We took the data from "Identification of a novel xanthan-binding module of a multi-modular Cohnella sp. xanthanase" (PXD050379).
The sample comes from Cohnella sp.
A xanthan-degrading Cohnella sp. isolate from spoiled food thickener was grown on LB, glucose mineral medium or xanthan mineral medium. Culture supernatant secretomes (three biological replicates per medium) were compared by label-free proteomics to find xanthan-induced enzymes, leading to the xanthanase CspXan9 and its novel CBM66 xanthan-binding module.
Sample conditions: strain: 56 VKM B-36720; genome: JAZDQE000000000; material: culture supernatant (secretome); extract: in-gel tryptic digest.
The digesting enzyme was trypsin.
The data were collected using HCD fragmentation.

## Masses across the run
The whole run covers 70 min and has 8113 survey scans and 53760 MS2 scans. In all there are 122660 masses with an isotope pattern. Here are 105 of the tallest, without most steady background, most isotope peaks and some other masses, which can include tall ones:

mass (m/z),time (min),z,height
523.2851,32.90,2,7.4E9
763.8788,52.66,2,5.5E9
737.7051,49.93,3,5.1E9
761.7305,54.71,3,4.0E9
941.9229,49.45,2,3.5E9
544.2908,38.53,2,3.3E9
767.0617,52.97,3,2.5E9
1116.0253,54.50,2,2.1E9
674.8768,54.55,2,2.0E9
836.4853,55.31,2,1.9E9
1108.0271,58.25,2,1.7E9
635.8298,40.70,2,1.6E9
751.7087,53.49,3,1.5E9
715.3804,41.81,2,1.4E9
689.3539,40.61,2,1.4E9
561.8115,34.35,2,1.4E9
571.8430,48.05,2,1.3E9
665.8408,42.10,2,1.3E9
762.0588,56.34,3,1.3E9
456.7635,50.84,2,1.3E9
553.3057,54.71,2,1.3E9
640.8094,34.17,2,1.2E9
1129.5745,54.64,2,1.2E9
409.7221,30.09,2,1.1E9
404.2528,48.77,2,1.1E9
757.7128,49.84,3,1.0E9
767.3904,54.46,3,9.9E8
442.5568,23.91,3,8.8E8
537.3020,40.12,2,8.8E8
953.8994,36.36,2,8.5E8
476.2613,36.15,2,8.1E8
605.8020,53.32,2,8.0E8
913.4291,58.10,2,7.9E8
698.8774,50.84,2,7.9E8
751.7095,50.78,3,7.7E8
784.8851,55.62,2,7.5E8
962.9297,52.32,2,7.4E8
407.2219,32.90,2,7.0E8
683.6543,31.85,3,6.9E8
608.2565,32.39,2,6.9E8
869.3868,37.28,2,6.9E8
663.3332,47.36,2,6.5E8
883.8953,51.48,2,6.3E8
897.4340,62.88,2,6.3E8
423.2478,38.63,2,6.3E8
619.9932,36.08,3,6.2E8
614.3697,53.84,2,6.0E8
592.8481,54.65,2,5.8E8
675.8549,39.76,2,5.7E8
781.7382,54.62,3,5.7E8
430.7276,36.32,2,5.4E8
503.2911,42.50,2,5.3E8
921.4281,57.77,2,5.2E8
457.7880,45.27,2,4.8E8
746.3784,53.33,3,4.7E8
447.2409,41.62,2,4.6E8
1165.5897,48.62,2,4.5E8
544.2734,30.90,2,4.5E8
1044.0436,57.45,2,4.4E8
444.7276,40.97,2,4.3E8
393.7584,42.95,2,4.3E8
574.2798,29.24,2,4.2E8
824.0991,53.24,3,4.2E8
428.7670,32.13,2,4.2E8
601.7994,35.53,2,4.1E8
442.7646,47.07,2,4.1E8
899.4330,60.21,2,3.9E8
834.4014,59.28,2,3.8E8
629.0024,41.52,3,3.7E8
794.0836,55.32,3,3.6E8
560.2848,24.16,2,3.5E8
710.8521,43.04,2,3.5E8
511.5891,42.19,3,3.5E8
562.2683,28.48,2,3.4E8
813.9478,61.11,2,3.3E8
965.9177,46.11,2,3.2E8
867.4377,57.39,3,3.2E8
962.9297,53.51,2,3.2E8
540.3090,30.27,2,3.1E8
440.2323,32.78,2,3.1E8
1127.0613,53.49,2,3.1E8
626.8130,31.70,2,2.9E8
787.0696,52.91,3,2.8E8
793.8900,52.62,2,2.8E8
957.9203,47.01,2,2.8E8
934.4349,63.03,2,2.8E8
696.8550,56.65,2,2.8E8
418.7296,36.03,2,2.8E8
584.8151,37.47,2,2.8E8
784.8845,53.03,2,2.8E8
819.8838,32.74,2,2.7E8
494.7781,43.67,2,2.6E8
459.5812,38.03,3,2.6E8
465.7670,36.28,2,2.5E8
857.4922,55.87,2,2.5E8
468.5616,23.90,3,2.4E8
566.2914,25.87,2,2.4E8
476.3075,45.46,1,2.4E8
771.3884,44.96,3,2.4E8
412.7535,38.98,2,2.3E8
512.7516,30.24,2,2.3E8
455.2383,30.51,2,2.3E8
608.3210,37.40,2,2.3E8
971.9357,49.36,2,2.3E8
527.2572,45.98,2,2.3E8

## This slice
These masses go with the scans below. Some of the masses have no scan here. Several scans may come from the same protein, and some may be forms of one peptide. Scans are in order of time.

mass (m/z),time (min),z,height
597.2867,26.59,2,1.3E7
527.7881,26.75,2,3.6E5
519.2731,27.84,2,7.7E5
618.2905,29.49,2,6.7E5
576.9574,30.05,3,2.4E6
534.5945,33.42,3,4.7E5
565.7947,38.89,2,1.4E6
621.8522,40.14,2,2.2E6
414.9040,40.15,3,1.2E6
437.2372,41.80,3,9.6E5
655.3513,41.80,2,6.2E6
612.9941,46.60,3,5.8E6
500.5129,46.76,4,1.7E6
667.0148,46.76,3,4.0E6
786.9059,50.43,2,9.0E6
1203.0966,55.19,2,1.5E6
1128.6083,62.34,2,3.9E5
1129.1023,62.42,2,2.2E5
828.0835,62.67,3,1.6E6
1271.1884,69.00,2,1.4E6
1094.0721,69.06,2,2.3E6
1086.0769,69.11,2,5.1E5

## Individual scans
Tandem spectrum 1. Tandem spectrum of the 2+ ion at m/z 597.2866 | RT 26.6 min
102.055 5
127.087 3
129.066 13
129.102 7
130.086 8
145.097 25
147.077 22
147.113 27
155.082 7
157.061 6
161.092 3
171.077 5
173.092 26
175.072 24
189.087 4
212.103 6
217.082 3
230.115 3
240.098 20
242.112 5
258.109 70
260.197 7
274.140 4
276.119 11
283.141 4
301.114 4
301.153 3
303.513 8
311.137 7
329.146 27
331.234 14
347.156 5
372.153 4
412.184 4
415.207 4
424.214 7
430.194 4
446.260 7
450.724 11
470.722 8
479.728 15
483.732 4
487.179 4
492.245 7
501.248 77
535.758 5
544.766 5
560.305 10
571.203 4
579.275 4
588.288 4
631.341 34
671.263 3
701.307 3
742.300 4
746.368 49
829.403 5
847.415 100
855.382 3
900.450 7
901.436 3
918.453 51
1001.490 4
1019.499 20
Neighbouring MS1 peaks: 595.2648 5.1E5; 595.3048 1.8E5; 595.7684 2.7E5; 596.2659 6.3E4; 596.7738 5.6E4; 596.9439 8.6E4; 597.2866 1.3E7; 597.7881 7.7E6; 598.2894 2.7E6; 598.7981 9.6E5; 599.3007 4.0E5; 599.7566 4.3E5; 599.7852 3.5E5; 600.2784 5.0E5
Sequence: SSTATDANDAIK
Confidence in the match: high, 99%
Marked peaks:
129.10	y1-H2O
130.09	y1-NH3
145.10	int. TA-CO
147.08	a2
147.11	y1
155.08	int. TA-H2O
157.06	b2-H2O
161.09	int. ST-CO
171.08	int. ST-H2O
173.09	int. TA
175.07	b2
189.09	int. ST
217.08	int. TD
258.11	b3-H2O
260.20	y2
274.14	int. TAT
276.12	b3
301.11	int. DAN
329.15	b4-H2O
331.23	y3
347.16	b4
372.15	int. ANDA
415.21	y8-H2O++
424.21	y8++
430.19	b5-H2O
446.26	y4
450.72	y9-H2O++
501.25	y10-H2O++
544.77	y11-H2O++
560.31	y5
631.34	y6
746.37	y7
829.40	y8-H2O
847.42	y8
900.45	y9-H2O
918.45	y9
1001.49	y10-H2O
1019.50	y10

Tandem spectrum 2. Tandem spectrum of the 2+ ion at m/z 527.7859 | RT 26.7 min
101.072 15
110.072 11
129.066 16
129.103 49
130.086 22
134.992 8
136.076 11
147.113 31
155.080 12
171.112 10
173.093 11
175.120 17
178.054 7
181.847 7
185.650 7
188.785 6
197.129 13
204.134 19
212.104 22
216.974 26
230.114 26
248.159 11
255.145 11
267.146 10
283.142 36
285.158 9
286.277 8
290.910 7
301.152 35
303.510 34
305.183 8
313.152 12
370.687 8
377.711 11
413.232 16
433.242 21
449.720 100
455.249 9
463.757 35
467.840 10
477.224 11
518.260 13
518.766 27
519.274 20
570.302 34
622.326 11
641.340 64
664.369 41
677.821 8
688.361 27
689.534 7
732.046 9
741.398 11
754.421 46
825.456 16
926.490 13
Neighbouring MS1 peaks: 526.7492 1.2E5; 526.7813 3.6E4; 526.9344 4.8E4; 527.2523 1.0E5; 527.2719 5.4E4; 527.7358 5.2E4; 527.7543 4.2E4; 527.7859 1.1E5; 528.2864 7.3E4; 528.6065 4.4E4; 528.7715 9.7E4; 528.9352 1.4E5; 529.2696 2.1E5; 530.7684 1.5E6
Sequence: QTAAQSIAHK
Confidence in the match: fairly high, 90%
Marked peaks:
101.07	a1
110.07	Imm-H
129.10	y1-H2O
130.09	y1-NH3
147.11	y1
212.10	b2-H2O
230.11	b2
267.15	y2-NH3
283.14	b3-H2O
301.15	b3
377.71	y7++
413.23	y8++
463.76	y9++
519.27	prec-NH3++
754.42	y7
825.46	y8

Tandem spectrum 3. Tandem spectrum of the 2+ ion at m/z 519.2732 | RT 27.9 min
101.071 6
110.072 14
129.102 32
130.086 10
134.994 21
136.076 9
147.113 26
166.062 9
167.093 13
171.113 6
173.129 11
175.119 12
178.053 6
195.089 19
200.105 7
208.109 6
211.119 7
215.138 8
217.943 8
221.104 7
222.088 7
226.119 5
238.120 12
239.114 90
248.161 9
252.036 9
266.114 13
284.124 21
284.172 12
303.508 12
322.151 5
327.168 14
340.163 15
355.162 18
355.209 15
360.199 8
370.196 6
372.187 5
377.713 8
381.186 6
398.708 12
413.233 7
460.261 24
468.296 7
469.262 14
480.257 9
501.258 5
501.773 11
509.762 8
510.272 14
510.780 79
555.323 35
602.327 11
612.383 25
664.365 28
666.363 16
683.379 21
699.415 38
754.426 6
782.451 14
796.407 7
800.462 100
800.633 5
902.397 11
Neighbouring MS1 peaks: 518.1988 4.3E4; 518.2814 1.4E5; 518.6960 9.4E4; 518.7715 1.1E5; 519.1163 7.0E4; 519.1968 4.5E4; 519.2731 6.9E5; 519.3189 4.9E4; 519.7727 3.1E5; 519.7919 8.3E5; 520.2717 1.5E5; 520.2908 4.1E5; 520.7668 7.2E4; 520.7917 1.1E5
Against scan 2, this peptide measures about 17.03 Da lighter. The peaks in common include scan 2's y1, y7, y7++ and y8++. Shifted by that mass: scan 2's b3 to 284.12.
Sequence: (-17.03)-QTAAQSIAHK
Confidence in the match: high, 99%
Marked peaks:
101.07	Imm-Q
110.07	Imm-H
129.10	y1-H2O
130.09	y1-NH3
147.11	y1
266.11	b3-H2O
284.12	b3
284.17	y2
327.17	a4
355.16	b4
355.21	y3
372.19	int. TAAQ
377.71	y7++
413.23	y8++
468.30	y4
510.27	prec-H2O++
555.32	y5
666.36	y6-NH3
683.38	y6
754.43	y7

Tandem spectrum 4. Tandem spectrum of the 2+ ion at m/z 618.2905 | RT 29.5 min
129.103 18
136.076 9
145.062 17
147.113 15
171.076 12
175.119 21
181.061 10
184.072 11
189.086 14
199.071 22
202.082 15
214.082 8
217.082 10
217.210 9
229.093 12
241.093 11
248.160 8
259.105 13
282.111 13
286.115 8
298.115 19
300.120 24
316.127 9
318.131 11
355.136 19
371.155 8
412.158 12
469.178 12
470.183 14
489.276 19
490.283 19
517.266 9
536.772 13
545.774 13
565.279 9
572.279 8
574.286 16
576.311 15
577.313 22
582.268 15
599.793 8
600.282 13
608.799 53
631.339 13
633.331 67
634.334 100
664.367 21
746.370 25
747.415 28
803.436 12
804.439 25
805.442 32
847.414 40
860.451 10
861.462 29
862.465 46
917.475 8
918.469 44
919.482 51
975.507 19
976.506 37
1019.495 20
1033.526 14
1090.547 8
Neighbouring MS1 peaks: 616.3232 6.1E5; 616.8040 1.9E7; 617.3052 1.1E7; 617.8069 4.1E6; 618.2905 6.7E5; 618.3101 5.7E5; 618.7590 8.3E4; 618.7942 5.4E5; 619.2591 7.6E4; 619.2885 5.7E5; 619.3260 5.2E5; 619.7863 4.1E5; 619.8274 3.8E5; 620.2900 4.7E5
Relative to scan 1, the neutral mass is about 42.01 Da heavier. The peaks in common include scan 1's y1, y6, y7, y8, y9 and y10. Shifted by that mass: scan 1's b2 to 217.08, b3 to 318.13.
Sequence: (+42.01)-SSTATDANDAIK
Confidence in the match: medium, 75%
Marked peaks:
129.10	y1-H2O
147.11	y1
189.09	a2
199.07	b2-H2O
217.08	b2
300.12	b3-H2O
318.13	b3
371.16	b4-H2O
631.34	y6
746.37	y7
847.41	y8
918.47	y9
1019.50	y10

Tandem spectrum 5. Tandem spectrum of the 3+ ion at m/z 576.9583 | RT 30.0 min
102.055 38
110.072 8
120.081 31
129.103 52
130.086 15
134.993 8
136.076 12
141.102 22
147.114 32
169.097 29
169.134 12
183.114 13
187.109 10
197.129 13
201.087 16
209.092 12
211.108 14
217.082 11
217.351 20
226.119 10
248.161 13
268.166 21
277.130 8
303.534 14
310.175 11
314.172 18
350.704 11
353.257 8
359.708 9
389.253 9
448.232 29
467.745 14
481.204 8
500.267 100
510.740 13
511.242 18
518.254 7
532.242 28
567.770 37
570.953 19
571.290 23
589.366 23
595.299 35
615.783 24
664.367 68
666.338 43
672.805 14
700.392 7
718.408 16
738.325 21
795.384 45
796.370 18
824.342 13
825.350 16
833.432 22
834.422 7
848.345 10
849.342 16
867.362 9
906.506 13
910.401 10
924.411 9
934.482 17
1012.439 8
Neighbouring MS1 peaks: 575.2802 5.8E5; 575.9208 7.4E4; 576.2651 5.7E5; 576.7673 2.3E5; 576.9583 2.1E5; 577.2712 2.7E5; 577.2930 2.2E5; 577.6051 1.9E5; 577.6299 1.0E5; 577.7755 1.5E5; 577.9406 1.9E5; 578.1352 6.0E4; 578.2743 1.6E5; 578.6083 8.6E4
Sequence: RQYFAETDETVNKK
Confidence in the match: high, 99%
Marked peaks:
102.06	Imm-E
120.08	Imm-F
129.10	y1-H2O
130.09	y1-NH3
136.08	Imm-Y
147.11	y1
350.70	y6-H2O++
359.71	y6++
389.25	y3
448.23	b3
467.75	y8++
570.95	prec-H2O+++
571.29	prec-NH3+++
589.37	y5
595.30	b4
666.34	b5
700.39	y6-H2O
718.41	y6
795.38	b6
833.43	y7
934.48	y8

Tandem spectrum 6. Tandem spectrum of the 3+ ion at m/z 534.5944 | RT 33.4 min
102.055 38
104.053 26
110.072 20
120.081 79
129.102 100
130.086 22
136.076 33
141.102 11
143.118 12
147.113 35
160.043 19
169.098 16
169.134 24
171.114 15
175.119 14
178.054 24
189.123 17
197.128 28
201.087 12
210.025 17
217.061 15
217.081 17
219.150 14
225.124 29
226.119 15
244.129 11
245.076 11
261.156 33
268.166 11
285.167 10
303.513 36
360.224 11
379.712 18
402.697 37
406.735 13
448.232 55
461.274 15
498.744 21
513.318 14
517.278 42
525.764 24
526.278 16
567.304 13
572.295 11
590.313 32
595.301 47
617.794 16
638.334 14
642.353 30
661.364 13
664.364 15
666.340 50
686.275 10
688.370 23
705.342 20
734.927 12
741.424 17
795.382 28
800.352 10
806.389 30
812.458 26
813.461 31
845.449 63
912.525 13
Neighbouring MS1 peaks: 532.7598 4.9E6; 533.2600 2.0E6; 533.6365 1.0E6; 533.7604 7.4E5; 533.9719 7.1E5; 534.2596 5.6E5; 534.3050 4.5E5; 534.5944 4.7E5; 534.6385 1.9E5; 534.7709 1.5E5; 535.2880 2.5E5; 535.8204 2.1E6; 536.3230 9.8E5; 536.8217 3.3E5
Sequence: RQYFAETDETVNK at M+1
Confidence in the match: high, 99%
Marked peaks:
102.06	Imm-E
120.08	Imm-F
129.10	y1-H2O
130.09	y1-NH3
136.08	Imm-Y
147.11	y1
244.13	y2-NH3
261.16	y2
285.17	b2
360.22	y3
448.23	b3
461.27	y4
567.30	a4
572.30	y5-H2O
590.31	y5
595.30	b4
666.34	b5
705.34	y6
795.38	b6
806.39	y7

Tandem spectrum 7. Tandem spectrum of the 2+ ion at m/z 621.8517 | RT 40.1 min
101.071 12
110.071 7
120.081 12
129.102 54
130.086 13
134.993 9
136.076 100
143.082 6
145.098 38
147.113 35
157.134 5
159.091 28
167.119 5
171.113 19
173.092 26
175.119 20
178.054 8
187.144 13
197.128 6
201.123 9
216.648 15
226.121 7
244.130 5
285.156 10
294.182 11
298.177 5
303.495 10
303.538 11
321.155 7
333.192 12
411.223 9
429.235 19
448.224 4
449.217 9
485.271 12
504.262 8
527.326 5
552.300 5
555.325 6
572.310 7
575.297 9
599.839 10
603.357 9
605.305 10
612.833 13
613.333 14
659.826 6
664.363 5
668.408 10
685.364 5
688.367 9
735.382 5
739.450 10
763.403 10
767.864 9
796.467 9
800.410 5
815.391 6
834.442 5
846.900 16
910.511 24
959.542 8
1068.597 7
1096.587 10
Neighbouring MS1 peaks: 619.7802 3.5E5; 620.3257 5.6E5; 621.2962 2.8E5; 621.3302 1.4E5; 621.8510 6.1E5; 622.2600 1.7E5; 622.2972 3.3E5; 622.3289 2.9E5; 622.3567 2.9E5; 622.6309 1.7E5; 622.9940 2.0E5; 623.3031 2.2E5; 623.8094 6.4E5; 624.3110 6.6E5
Sequence: SRTPIIAGNWK
Confidence in the match: high, 99%
Marked peaks:
129.10	y1-H2O
130.09	y1-NH3
147.11	y1
159.09	Imm-W
333.19	y2
504.26	y4
555.33	b5
575.30	y5
613.33	prec-NH3++
668.41	b6
688.37	y6
739.45	b7
796.47	b8
910.51	b9
1068.60	a10
1096.59	b10

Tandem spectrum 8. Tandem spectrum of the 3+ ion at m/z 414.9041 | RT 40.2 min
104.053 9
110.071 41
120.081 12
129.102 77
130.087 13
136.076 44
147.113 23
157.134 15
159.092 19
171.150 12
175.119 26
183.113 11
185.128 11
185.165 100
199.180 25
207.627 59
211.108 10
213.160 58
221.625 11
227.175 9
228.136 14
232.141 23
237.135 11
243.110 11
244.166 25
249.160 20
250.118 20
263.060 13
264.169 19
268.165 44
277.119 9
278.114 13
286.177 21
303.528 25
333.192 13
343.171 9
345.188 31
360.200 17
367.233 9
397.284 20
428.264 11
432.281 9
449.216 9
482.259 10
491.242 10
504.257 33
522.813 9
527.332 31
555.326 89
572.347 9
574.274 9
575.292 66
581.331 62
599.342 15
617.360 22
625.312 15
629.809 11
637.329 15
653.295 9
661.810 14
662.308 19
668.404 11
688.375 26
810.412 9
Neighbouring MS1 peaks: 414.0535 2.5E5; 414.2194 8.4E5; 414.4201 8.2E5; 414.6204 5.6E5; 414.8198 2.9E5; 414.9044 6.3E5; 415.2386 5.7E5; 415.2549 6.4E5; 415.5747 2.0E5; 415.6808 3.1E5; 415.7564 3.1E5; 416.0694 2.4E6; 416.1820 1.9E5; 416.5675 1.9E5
Same neutral mass as scan 7, in a different charge state and at about the same time. The peaks in common include scan 7's b5, b6, y1, y2, y4, y5 and y6.
Sequence: SRTPIIAGNWK
Confidence in the match: high, 99%
Marked peaks:
129.10	y1-H2O
130.09	y1-NH3
147.11	y1
159.09	Imm-W
221.63	b4++
243.11	int. AGN
333.19	y2
345.19	b3
504.26	y4
527.33	a5
555.33	b5
575.29	y5
668.40	b6
688.38	y6

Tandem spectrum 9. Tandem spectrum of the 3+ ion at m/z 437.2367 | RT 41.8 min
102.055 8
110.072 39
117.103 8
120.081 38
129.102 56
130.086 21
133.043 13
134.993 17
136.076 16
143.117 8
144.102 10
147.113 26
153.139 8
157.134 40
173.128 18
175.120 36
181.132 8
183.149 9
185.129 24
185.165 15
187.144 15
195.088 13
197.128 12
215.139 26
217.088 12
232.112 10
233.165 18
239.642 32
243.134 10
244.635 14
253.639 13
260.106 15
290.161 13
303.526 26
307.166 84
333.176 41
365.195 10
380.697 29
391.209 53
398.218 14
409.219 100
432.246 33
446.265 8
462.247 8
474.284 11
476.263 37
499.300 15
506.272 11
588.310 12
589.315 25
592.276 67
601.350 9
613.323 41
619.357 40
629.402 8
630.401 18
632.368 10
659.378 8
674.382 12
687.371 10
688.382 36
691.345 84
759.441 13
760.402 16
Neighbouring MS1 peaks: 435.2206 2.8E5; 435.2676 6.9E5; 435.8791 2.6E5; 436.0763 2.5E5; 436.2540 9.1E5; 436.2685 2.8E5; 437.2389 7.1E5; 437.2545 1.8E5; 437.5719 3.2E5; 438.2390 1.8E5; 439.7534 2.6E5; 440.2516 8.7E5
Sequence: HGLTPIVC(+57.02)VGEK
Confidence in the match: high, 99%
Marked peaks:
102.06	Imm-E
110.07	Imm-H
129.10	y1-H2O
130.09	y1-NH3
133.04	Imm-C(cam)
147.11	y1
195.09	b2
244.64	b5-H2O++
253.64	b5++
290.16	b3-H2O
333.18	y3
391.21	b4-H2O
409.22	b4
432.25	y4
506.27	b5
592.28	y5
601.35	b6-H2O
619.36	b6
691.35	y6

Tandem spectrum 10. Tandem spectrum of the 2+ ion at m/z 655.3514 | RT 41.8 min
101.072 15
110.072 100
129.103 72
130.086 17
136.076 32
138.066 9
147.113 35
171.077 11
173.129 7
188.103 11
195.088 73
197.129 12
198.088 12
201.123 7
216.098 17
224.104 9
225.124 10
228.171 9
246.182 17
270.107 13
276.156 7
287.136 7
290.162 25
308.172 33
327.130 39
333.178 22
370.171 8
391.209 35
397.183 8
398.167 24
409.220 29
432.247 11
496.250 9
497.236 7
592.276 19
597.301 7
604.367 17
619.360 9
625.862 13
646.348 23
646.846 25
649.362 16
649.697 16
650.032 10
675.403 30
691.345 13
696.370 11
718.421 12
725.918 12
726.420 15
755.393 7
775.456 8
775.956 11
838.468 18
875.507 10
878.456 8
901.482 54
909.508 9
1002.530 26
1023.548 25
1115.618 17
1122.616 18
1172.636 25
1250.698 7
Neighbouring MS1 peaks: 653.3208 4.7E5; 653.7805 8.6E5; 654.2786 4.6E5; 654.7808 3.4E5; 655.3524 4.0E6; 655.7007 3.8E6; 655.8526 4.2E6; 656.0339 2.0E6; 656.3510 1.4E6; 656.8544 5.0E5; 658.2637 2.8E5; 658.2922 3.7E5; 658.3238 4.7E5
Same neutral mass as scan 9, at another charge and at about the same time. Recurring here: scan 9's b2, b4, b6, y1, y3, y4, y5 and y6.
Sequence: HGLTPIVC(+57.02)VGEK
Confidence in the match: high, 99%
Marked peaks:
110.07	Imm-H
129.10	y1-H2O
130.09	y1-NH3
147.11	y1
195.09	b2
276.16	y2
290.16	b3-H2O
308.17	b3
333.18	y3
391.21	b4-H2O
409.22	b4
432.25	y4
592.28	y5
619.36	b6
646.35	prec-H2O++
646.85	prec-H2O++ isotope
691.35	y6
718.42	b7
878.46	b8
901.48	y8
1002.53	y9
1115.62	y10
1172.64	y11

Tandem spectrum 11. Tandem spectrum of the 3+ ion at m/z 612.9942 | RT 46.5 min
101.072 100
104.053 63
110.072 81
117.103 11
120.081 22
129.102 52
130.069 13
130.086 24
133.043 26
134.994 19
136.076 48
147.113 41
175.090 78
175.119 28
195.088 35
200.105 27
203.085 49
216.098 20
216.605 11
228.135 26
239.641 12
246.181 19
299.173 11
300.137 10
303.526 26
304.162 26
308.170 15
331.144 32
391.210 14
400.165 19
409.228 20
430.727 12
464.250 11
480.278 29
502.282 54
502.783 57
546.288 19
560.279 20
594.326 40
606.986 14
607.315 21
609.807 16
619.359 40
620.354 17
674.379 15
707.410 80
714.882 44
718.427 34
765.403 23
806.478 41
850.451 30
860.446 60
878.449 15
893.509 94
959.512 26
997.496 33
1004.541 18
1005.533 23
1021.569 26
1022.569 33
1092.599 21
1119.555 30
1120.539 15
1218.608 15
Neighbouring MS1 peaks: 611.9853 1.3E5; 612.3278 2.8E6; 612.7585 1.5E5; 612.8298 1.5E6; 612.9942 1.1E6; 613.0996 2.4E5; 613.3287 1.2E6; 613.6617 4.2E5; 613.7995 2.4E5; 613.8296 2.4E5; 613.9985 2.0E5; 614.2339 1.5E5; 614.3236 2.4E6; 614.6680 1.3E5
Relative to scan 9, this peptide measures about 527.27 Da heavier. The peaks in common include scan 9's b2 and b6. Moved by the same mass: that scan's y1 to 674.38 (y5 here), y3 to 860.45 (y7 here), y4 to 959.51 (y8 here), y5 to 1119.56 (y9 here), y6 to 1218.61 (y10 here).
Sequence: HGLTPIVC(+57.02)VGEKLEER
Confidence in the match: high, 99%
Marked peaks:
110.07	Imm-H
133.04	Imm-C(cam)
175.12	y1
195.09	b2
304.16	y2
308.17	b3
391.21	b4-H2O
430.73	y7++
546.29	y4
560.28	y9++
606.99	prec-H2O+++
607.32	prec-NH3+++
609.81	y10++
619.36	b6
674.38	y5
714.88	y12++
718.43	b7
765.40	y13++
850.45	y15++
860.45	y7
878.45	b8
959.51	y8
1119.56	y9
1218.61	y10

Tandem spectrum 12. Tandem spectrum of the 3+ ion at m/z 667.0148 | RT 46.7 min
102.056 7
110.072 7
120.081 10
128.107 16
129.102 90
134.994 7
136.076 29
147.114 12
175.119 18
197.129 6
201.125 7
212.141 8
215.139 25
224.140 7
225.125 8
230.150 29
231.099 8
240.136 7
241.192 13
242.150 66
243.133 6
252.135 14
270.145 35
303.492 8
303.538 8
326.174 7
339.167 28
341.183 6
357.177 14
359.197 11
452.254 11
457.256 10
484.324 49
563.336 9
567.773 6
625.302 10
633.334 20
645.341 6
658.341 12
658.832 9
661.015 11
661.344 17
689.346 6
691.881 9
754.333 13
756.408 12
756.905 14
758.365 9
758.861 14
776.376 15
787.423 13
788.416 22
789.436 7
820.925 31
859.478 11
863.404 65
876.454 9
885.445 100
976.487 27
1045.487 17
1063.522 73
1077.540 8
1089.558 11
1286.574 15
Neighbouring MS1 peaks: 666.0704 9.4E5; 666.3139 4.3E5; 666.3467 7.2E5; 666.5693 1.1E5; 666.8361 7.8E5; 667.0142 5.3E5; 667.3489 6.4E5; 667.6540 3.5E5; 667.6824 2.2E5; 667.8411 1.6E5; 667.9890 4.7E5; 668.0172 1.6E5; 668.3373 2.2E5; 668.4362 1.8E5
Sequence: TKEEEQEWALRDPLVR
Confidence in the match: fairly high, 90%
Marked peaks:
102.06	Imm-E
175.12	y1
212.14	b2-H2O
230.15	b2
326.17	int. DPL
341.18	b3-H2O
359.20	b3
484.32	y4
563.34	y9++
633.33	y15+++
661.02	prec-H2O+++
661.34	prec-NH3+++
691.88	y11++
756.41	y12++
756.91	y12++ isotope
758.37	b12++
758.86	b12++ isotope
820.93	y13++
876.45	y14-H2O++
885.45	y14++

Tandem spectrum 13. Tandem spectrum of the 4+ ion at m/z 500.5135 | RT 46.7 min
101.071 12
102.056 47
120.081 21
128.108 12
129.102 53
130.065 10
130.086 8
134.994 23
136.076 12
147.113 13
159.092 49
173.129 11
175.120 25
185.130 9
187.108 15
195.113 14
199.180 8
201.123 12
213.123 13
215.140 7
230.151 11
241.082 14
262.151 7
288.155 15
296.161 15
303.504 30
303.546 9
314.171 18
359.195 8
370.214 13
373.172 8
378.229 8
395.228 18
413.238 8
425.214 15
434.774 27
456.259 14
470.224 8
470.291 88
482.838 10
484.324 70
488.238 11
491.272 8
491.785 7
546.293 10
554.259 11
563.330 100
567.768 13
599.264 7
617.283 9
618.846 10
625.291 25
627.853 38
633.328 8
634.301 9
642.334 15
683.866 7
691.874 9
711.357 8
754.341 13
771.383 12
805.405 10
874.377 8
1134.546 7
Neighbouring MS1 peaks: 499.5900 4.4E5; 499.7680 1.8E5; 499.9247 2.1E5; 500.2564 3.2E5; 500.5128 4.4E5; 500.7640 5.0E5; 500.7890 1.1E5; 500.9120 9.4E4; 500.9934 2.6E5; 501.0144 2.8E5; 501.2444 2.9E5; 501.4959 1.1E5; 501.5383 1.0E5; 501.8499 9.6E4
The same neutral mass as scan 12, in a different charge state and at about the same time. The peaks in common include that scan's b2, b3, y1, y4, y9++, y11++ and y15+++.
Sequence: TKEEEQEWALRDPLVR
Confidence in the match: high, 99%
Marked peaks:
101.07	Imm-Q
102.06	Imm-E
159.09	Imm-W
175.12	y1
185.13	int. AL
213.12	b2-NH3
230.15	b2
359.20	b3
373.17	b6++
378.23	y6++
434.77	y7++
456.26	int. ALRD
470.22	b4-H2O
470.29	y8++
484.32	y4
488.24	b4
563.33	y9++
599.26	b5-H2O
617.28	b5
618.85	y10-H2O++
627.85	y10++
633.33	y15+++
691.87	y11++
874.38	b7

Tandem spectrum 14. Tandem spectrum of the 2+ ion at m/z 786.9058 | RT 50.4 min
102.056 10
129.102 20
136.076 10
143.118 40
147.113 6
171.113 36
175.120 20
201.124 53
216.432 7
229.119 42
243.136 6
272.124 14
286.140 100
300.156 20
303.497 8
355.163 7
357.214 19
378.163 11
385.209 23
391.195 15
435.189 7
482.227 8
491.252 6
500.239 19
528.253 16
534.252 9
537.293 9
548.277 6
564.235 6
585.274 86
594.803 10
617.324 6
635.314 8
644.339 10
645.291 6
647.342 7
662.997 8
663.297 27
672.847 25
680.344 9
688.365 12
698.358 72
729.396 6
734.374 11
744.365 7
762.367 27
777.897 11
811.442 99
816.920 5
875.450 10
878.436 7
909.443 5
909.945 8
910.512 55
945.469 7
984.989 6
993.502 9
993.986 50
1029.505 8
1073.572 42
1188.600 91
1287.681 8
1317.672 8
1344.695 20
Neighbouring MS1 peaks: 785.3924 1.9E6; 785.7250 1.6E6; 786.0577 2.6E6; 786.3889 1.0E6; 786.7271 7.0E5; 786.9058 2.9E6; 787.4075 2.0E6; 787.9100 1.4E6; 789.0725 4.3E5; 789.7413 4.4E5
Sequence: unassigned

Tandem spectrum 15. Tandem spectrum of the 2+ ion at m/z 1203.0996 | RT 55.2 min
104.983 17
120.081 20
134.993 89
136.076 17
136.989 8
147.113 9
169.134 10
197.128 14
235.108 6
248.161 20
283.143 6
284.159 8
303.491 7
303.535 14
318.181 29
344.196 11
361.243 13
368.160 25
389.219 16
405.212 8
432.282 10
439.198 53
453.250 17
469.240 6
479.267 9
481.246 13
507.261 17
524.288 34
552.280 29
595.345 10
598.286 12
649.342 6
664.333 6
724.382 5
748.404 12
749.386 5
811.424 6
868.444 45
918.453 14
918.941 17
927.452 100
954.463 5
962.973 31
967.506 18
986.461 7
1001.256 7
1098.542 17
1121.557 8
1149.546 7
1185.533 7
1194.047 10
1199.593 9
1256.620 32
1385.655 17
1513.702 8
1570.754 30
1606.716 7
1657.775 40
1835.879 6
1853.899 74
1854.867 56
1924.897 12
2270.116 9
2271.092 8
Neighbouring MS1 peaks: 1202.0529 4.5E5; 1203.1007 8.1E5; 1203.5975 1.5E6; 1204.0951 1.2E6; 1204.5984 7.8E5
Sequence: LGFYAPVSGQEGTMVGSEYALTK
Confidence in the match: fairly high, 90%
Marked peaks:
120.08	Imm-F
136.08	Imm-Y
147.11	y1
169.13	int. PV-CO
197.13	int. PV
235.11	int. YA
248.16	y2
284.16	int. PVS
318.18	b3
361.24	y3
368.16	int. GFY
432.28	y4
439.20	int. GFYA
453.25	a4
469.24	int. PVSGQ
481.25	b4
524.29	a5
552.28	b5
595.35	y5
598.29	int. PVSGQE
649.34	b6
724.38	y6
748.40	b7
811.42	y7
868.44	y8
918.45	y18-H2O++
918.94	y18-NH3++
927.45	y18++
954.46	y19-NH3++
962.97	y19++
967.51	y9
1098.54	y10
1121.56	a11
1149.55	b11
1199.59	y11
1256.62	y12
1385.66	y13
1513.70	y14
1570.75	y15
1657.78	y16
1835.88	y18-H2O
1853.90	y18
1924.90	y19

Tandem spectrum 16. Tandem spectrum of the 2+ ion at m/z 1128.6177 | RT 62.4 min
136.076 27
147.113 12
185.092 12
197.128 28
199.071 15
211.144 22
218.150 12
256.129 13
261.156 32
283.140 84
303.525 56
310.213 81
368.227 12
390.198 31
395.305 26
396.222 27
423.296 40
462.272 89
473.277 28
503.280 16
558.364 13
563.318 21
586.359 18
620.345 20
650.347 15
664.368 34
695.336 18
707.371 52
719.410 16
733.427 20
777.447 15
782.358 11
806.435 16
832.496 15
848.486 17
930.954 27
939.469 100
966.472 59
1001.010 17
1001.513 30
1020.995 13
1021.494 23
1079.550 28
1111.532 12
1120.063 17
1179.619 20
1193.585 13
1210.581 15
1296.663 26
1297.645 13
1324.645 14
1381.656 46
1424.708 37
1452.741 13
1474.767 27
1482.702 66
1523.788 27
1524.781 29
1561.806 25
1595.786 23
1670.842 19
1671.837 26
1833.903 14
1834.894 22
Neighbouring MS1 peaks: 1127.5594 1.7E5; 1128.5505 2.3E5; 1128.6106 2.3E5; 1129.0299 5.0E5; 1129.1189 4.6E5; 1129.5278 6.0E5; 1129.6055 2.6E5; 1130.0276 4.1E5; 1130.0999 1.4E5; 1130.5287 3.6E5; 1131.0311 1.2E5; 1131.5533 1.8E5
Sequence: LPVIYFVQNNGYAITTPFAK
Confidence in the match: fairly high, 90%
Marked peaks:
136.08	Imm-Y
147.11	y1
211.14	b2
218.15	y2
310.21	b3
395.31	a4
423.30	b4
462.27	y4
473.28	int. PVIY
558.36	a5
563.32	y5
586.36	b5
620.35	int. PVIYF
664.37	y6
719.41	int. PVIYFV
733.43	b6
777.45	y7
832.50	b7
848.49	y8
1296.66	y12
1424.71	y13
1523.79	y14
1524.78	y14 isotope
1670.84	y15
1671.84	y15 isotope
1833.90	y16
1834.89	y16 isotope

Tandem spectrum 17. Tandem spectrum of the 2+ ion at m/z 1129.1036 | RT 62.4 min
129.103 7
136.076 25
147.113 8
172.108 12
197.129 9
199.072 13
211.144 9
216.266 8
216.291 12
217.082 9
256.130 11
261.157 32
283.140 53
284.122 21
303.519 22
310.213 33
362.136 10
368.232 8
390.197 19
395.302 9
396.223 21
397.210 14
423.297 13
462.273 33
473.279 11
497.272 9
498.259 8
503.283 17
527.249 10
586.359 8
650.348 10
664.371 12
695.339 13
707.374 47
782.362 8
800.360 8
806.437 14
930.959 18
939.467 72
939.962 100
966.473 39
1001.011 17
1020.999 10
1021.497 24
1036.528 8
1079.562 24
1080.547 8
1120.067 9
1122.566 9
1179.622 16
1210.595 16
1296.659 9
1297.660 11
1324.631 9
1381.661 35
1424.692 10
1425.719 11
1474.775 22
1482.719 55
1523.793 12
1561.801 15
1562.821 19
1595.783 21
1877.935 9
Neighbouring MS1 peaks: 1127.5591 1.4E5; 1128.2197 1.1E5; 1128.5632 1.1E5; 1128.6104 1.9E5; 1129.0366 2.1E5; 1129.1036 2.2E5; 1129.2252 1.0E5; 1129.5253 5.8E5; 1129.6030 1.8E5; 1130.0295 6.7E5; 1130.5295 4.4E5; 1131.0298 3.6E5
Sequence: LPVIYFVQNN(+0.98)GYAITTPFAK
Confidence in the match: very low, 30%
Other possibilities: LPVIYFVQNNGYAITTPFAK at M+1 - very low, 25%; LPVIYFVQ(+0.98)NNGYAITTPFAK - very low, 25%; LPVIYFVQN(+0.98)NGYAITTPFAK - very low, 5%
Marked peaks for the leading candidate:
129.10	y1-H2O
136.08	Imm-Y
147.11	y1
211.14	b2
310.21	b3
395.30	a4
423.30	b4
462.27	y4
586.36	b5
664.37	y6
1297.66	y12
1425.72	y13

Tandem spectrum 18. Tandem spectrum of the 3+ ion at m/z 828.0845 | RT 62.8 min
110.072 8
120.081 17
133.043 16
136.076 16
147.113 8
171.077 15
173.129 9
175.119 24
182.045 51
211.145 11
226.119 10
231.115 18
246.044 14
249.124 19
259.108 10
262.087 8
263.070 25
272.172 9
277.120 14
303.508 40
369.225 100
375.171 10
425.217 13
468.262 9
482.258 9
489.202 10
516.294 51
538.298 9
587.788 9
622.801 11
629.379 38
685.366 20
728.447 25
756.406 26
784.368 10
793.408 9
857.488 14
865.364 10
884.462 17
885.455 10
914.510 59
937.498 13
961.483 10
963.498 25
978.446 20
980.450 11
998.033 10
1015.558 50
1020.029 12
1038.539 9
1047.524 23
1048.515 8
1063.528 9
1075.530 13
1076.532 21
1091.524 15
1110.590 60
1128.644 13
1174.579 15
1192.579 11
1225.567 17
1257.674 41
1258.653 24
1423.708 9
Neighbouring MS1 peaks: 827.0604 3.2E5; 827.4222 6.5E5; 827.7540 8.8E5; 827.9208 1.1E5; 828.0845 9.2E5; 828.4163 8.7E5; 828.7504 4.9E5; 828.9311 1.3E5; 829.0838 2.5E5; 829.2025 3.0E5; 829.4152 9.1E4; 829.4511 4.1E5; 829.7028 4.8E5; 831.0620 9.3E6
Sequence: DM(+15.99)PQLVW(+31.99)HGLPLYQAFLYSR
Confidence in the match: medium, 80%
Marked peaks:
110.07	Imm-H
120.08	Imm-F
136.08	Imm-Y
175.12	y1
263.07	b2
425.22	y3
538.30	y4
685.37	y5
756.41	y6
884.46	y7
998.03	y16++
1047.52	y8
1110.59	y18++
1225.57	b10
1257.67	y10

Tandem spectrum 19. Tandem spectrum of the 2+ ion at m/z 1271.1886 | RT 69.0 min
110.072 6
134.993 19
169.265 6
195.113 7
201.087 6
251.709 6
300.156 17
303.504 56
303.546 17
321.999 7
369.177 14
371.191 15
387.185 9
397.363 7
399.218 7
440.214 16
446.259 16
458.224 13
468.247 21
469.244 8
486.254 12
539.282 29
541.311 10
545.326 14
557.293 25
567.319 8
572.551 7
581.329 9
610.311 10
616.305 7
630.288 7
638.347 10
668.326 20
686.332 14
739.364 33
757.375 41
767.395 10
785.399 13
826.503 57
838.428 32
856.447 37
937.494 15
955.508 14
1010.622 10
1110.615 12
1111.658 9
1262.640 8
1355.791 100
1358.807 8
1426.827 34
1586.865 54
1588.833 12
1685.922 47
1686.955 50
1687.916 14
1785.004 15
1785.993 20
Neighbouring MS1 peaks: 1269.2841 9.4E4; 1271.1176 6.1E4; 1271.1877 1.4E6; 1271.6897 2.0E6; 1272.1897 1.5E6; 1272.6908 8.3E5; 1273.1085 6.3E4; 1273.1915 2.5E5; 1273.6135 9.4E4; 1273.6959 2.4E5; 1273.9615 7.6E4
Sequence: AEVAGVETVVC(+57.02)APFTALPALVEAVK
Confidence in the match: high, 99%
Marked peaks:
201.09	b2
300.16	b3
371.19	b4
387.19	int. GVET
446.26	y4
545.33	y5
581.33	int. PALVEA
739.36	b8-H2O
757.38	b8
826.50	y8
838.43	b9-H2O
856.45	b9
937.49	b10-H2O
955.51	b10
1010.62	y10
1111.66	y11
1355.79	y13
1426.83	y14
1586.87	y15
1685.92	y16
1785.00	y17
1785.99	y17 isotope

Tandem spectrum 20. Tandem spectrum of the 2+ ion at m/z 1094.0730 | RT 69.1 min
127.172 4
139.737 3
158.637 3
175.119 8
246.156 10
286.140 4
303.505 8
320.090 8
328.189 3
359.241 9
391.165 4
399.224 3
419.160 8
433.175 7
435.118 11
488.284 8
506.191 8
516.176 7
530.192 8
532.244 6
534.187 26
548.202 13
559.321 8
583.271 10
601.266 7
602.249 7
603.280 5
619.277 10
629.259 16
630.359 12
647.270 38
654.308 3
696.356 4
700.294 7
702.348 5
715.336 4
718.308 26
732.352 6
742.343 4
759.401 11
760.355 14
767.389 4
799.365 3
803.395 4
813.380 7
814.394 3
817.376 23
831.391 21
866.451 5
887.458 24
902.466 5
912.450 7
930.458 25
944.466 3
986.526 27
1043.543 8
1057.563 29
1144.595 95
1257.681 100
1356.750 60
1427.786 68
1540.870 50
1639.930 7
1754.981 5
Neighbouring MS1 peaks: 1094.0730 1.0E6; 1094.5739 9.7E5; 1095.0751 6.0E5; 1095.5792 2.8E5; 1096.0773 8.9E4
Sequence: IDGM(+15.99)DVLAVISAVQEAAEIAR
Confidence in the match: high, 99%
Marked peaks:
175.12	y1
246.16	y2
286.14	b3
320.09	int. DGM(+15.99)
328.19	int. DVL
359.24	y3
399.22	int. DVLA
419.16	int. GM(+15.99)DV
433.18	b4
435.12	int. DGM(+15.99)D
488.28	y4
530.19	b5-H2O
548.20	b5
559.32	y5
583.27	b6-CH4SO
619.28	a6
629.26	b6-H2O
630.36	y6
647.27	b6
696.36	b7-CH4SO
742.34	b7-H2O
759.40	y7
760.36	b7
767.39	b8-CH4SO
803.40	a8
813.38	b8-H2O
831.39	b8
887.46	y8
902.47	a9
912.45	b9-H2O
930.46	b9
986.53	y9
1043.54	b10
1057.56	y10
1144.60	y11
1257.68	y12
1356.75	y13
1427.79	y14
1540.87	y15
1639.93	y16
1754.98	y17

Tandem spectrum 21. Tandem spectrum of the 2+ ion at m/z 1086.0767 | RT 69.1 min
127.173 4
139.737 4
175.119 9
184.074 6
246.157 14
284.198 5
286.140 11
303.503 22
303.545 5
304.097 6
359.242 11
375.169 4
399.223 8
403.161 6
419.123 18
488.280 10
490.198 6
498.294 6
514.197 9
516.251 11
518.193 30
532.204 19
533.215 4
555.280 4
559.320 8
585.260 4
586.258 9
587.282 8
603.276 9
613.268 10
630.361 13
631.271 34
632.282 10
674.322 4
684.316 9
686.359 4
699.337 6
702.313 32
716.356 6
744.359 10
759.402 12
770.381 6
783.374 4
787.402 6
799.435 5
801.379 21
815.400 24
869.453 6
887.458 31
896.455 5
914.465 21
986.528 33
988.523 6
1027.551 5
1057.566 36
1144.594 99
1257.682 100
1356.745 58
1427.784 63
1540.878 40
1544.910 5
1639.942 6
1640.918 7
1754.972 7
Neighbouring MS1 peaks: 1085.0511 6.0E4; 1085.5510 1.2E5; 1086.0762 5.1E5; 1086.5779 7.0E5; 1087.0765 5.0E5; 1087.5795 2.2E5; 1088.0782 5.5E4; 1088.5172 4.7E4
Compared with scan 20, the neutral mass is about 15.99 Da lighter. Recurring here: that scan's y10, y11, y12, y13, y14, y15, y16 and y17. Shifted by that mass: that scan's b5 to 532.20, b6 to 631.27, b7 to 744.36, b8 to 815.40, b9 to 914.47.
Sequence: IDGMDVLAVISAVQEAAEIAR
Confidence in the match: high, 99%
Marked peaks:
175.12	y1
246.16	y2
284.20	int. VLA
286.14	b3
304.10	int. DGM
359.24	y3
399.22	int. DVLA
419.12	int. DGMD
488.28	y4
514.20	b5-H2O
532.20	b5
559.32	y5
613.27	b6-H2O
630.36	y6
631.27	b6
744.36	b7
759.40	y7
787.40	a8
815.40	b8
869.45	y8-H2O
887.46	y8
896.46	b9-H2O
914.47	b9
986.53	y9
1027.55	b10
1057.57	y10
1144.59	y11
1257.68	y12
1356.75	y13
1427.78	y14
1540.88	y15
1639.94	y16
1754.97	y17

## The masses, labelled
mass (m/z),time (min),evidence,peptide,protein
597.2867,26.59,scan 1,SSTATDANDAIK,tpiA
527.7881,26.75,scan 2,QTAAQSIAHK,pdhA
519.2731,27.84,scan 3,(-17.03)-QTAAQSIAHK,pdhA
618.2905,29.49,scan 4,(+42.01)-SSTATDANDAIK (uncertain),"tpiA, if the peptide is right"
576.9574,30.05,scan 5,RQYFAETDETVNKK,tpiA
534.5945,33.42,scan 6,RQYFAETDETVNK at M+1,tpiA
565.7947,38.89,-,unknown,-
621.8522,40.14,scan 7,SRTPIIAGNWK,tpiA
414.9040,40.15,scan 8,SRTPIIAGNWK,tpiA
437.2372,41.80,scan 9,HGLTPIVC(+57.02)VGEK,tpiA
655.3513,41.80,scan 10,HGLTPIVC(+57.02)VGEK,tpiA
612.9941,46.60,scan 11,HGLTPIVC(+57.02)VGEKLEER,tpiA
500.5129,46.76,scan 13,TKEEEQEWALRDPLVR,pdhA
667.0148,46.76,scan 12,TKEEEQEWALRDPLVR,pdhA
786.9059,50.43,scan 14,unknown,-
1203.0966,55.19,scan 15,LGFYAPVSGQEGTMVGSEYALTK,pdhA
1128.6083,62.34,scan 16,LPVIYFVQNNGYAITTPFAK,pdhA
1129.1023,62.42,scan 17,LPVIYFVQNN(+0.98)GYAITTPFAK (modification uncertain),pdhA
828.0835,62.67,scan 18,DM(+15.99)PQLVW(+31.99)HGLPLYQAFLYSR (uncertain),"pdhA, if the peptide is right"
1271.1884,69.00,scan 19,AEVAGVETVVC(+57.02)APFTALPALVEAVK,tpiA
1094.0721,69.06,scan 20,IDGM(+15.99)DVLAVISAVQEAAEIAR,pdhA
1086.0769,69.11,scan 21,IDGMDVLAVISAVQEAAEIAR,pdhA

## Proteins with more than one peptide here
- Scans 1, 5, 6, 7, 8, 9, 10, 11 and 19: 7 peptides of Triosephosphate isomerase (tpiA, A0ABT6TPL9, Cohnella hashimotonis). These scans cover residues 2-12, 31-55, 99-112, 119-134 and 177-188 of its 251 residues. Scan 4 may belong here too.
- Scans 2, 3, 12, 13, 15, 16, 17, 20 and 21: 5 peptides of Pyruvate dehydrogenase E1 component subunit alpha (pdhA, A0ABT6TG12, Cohnella hashimotonis). These scans cover residues 77-99, 198-227, 238-258 and 287-302 of its 366 residues. Scan 18 may belong here too.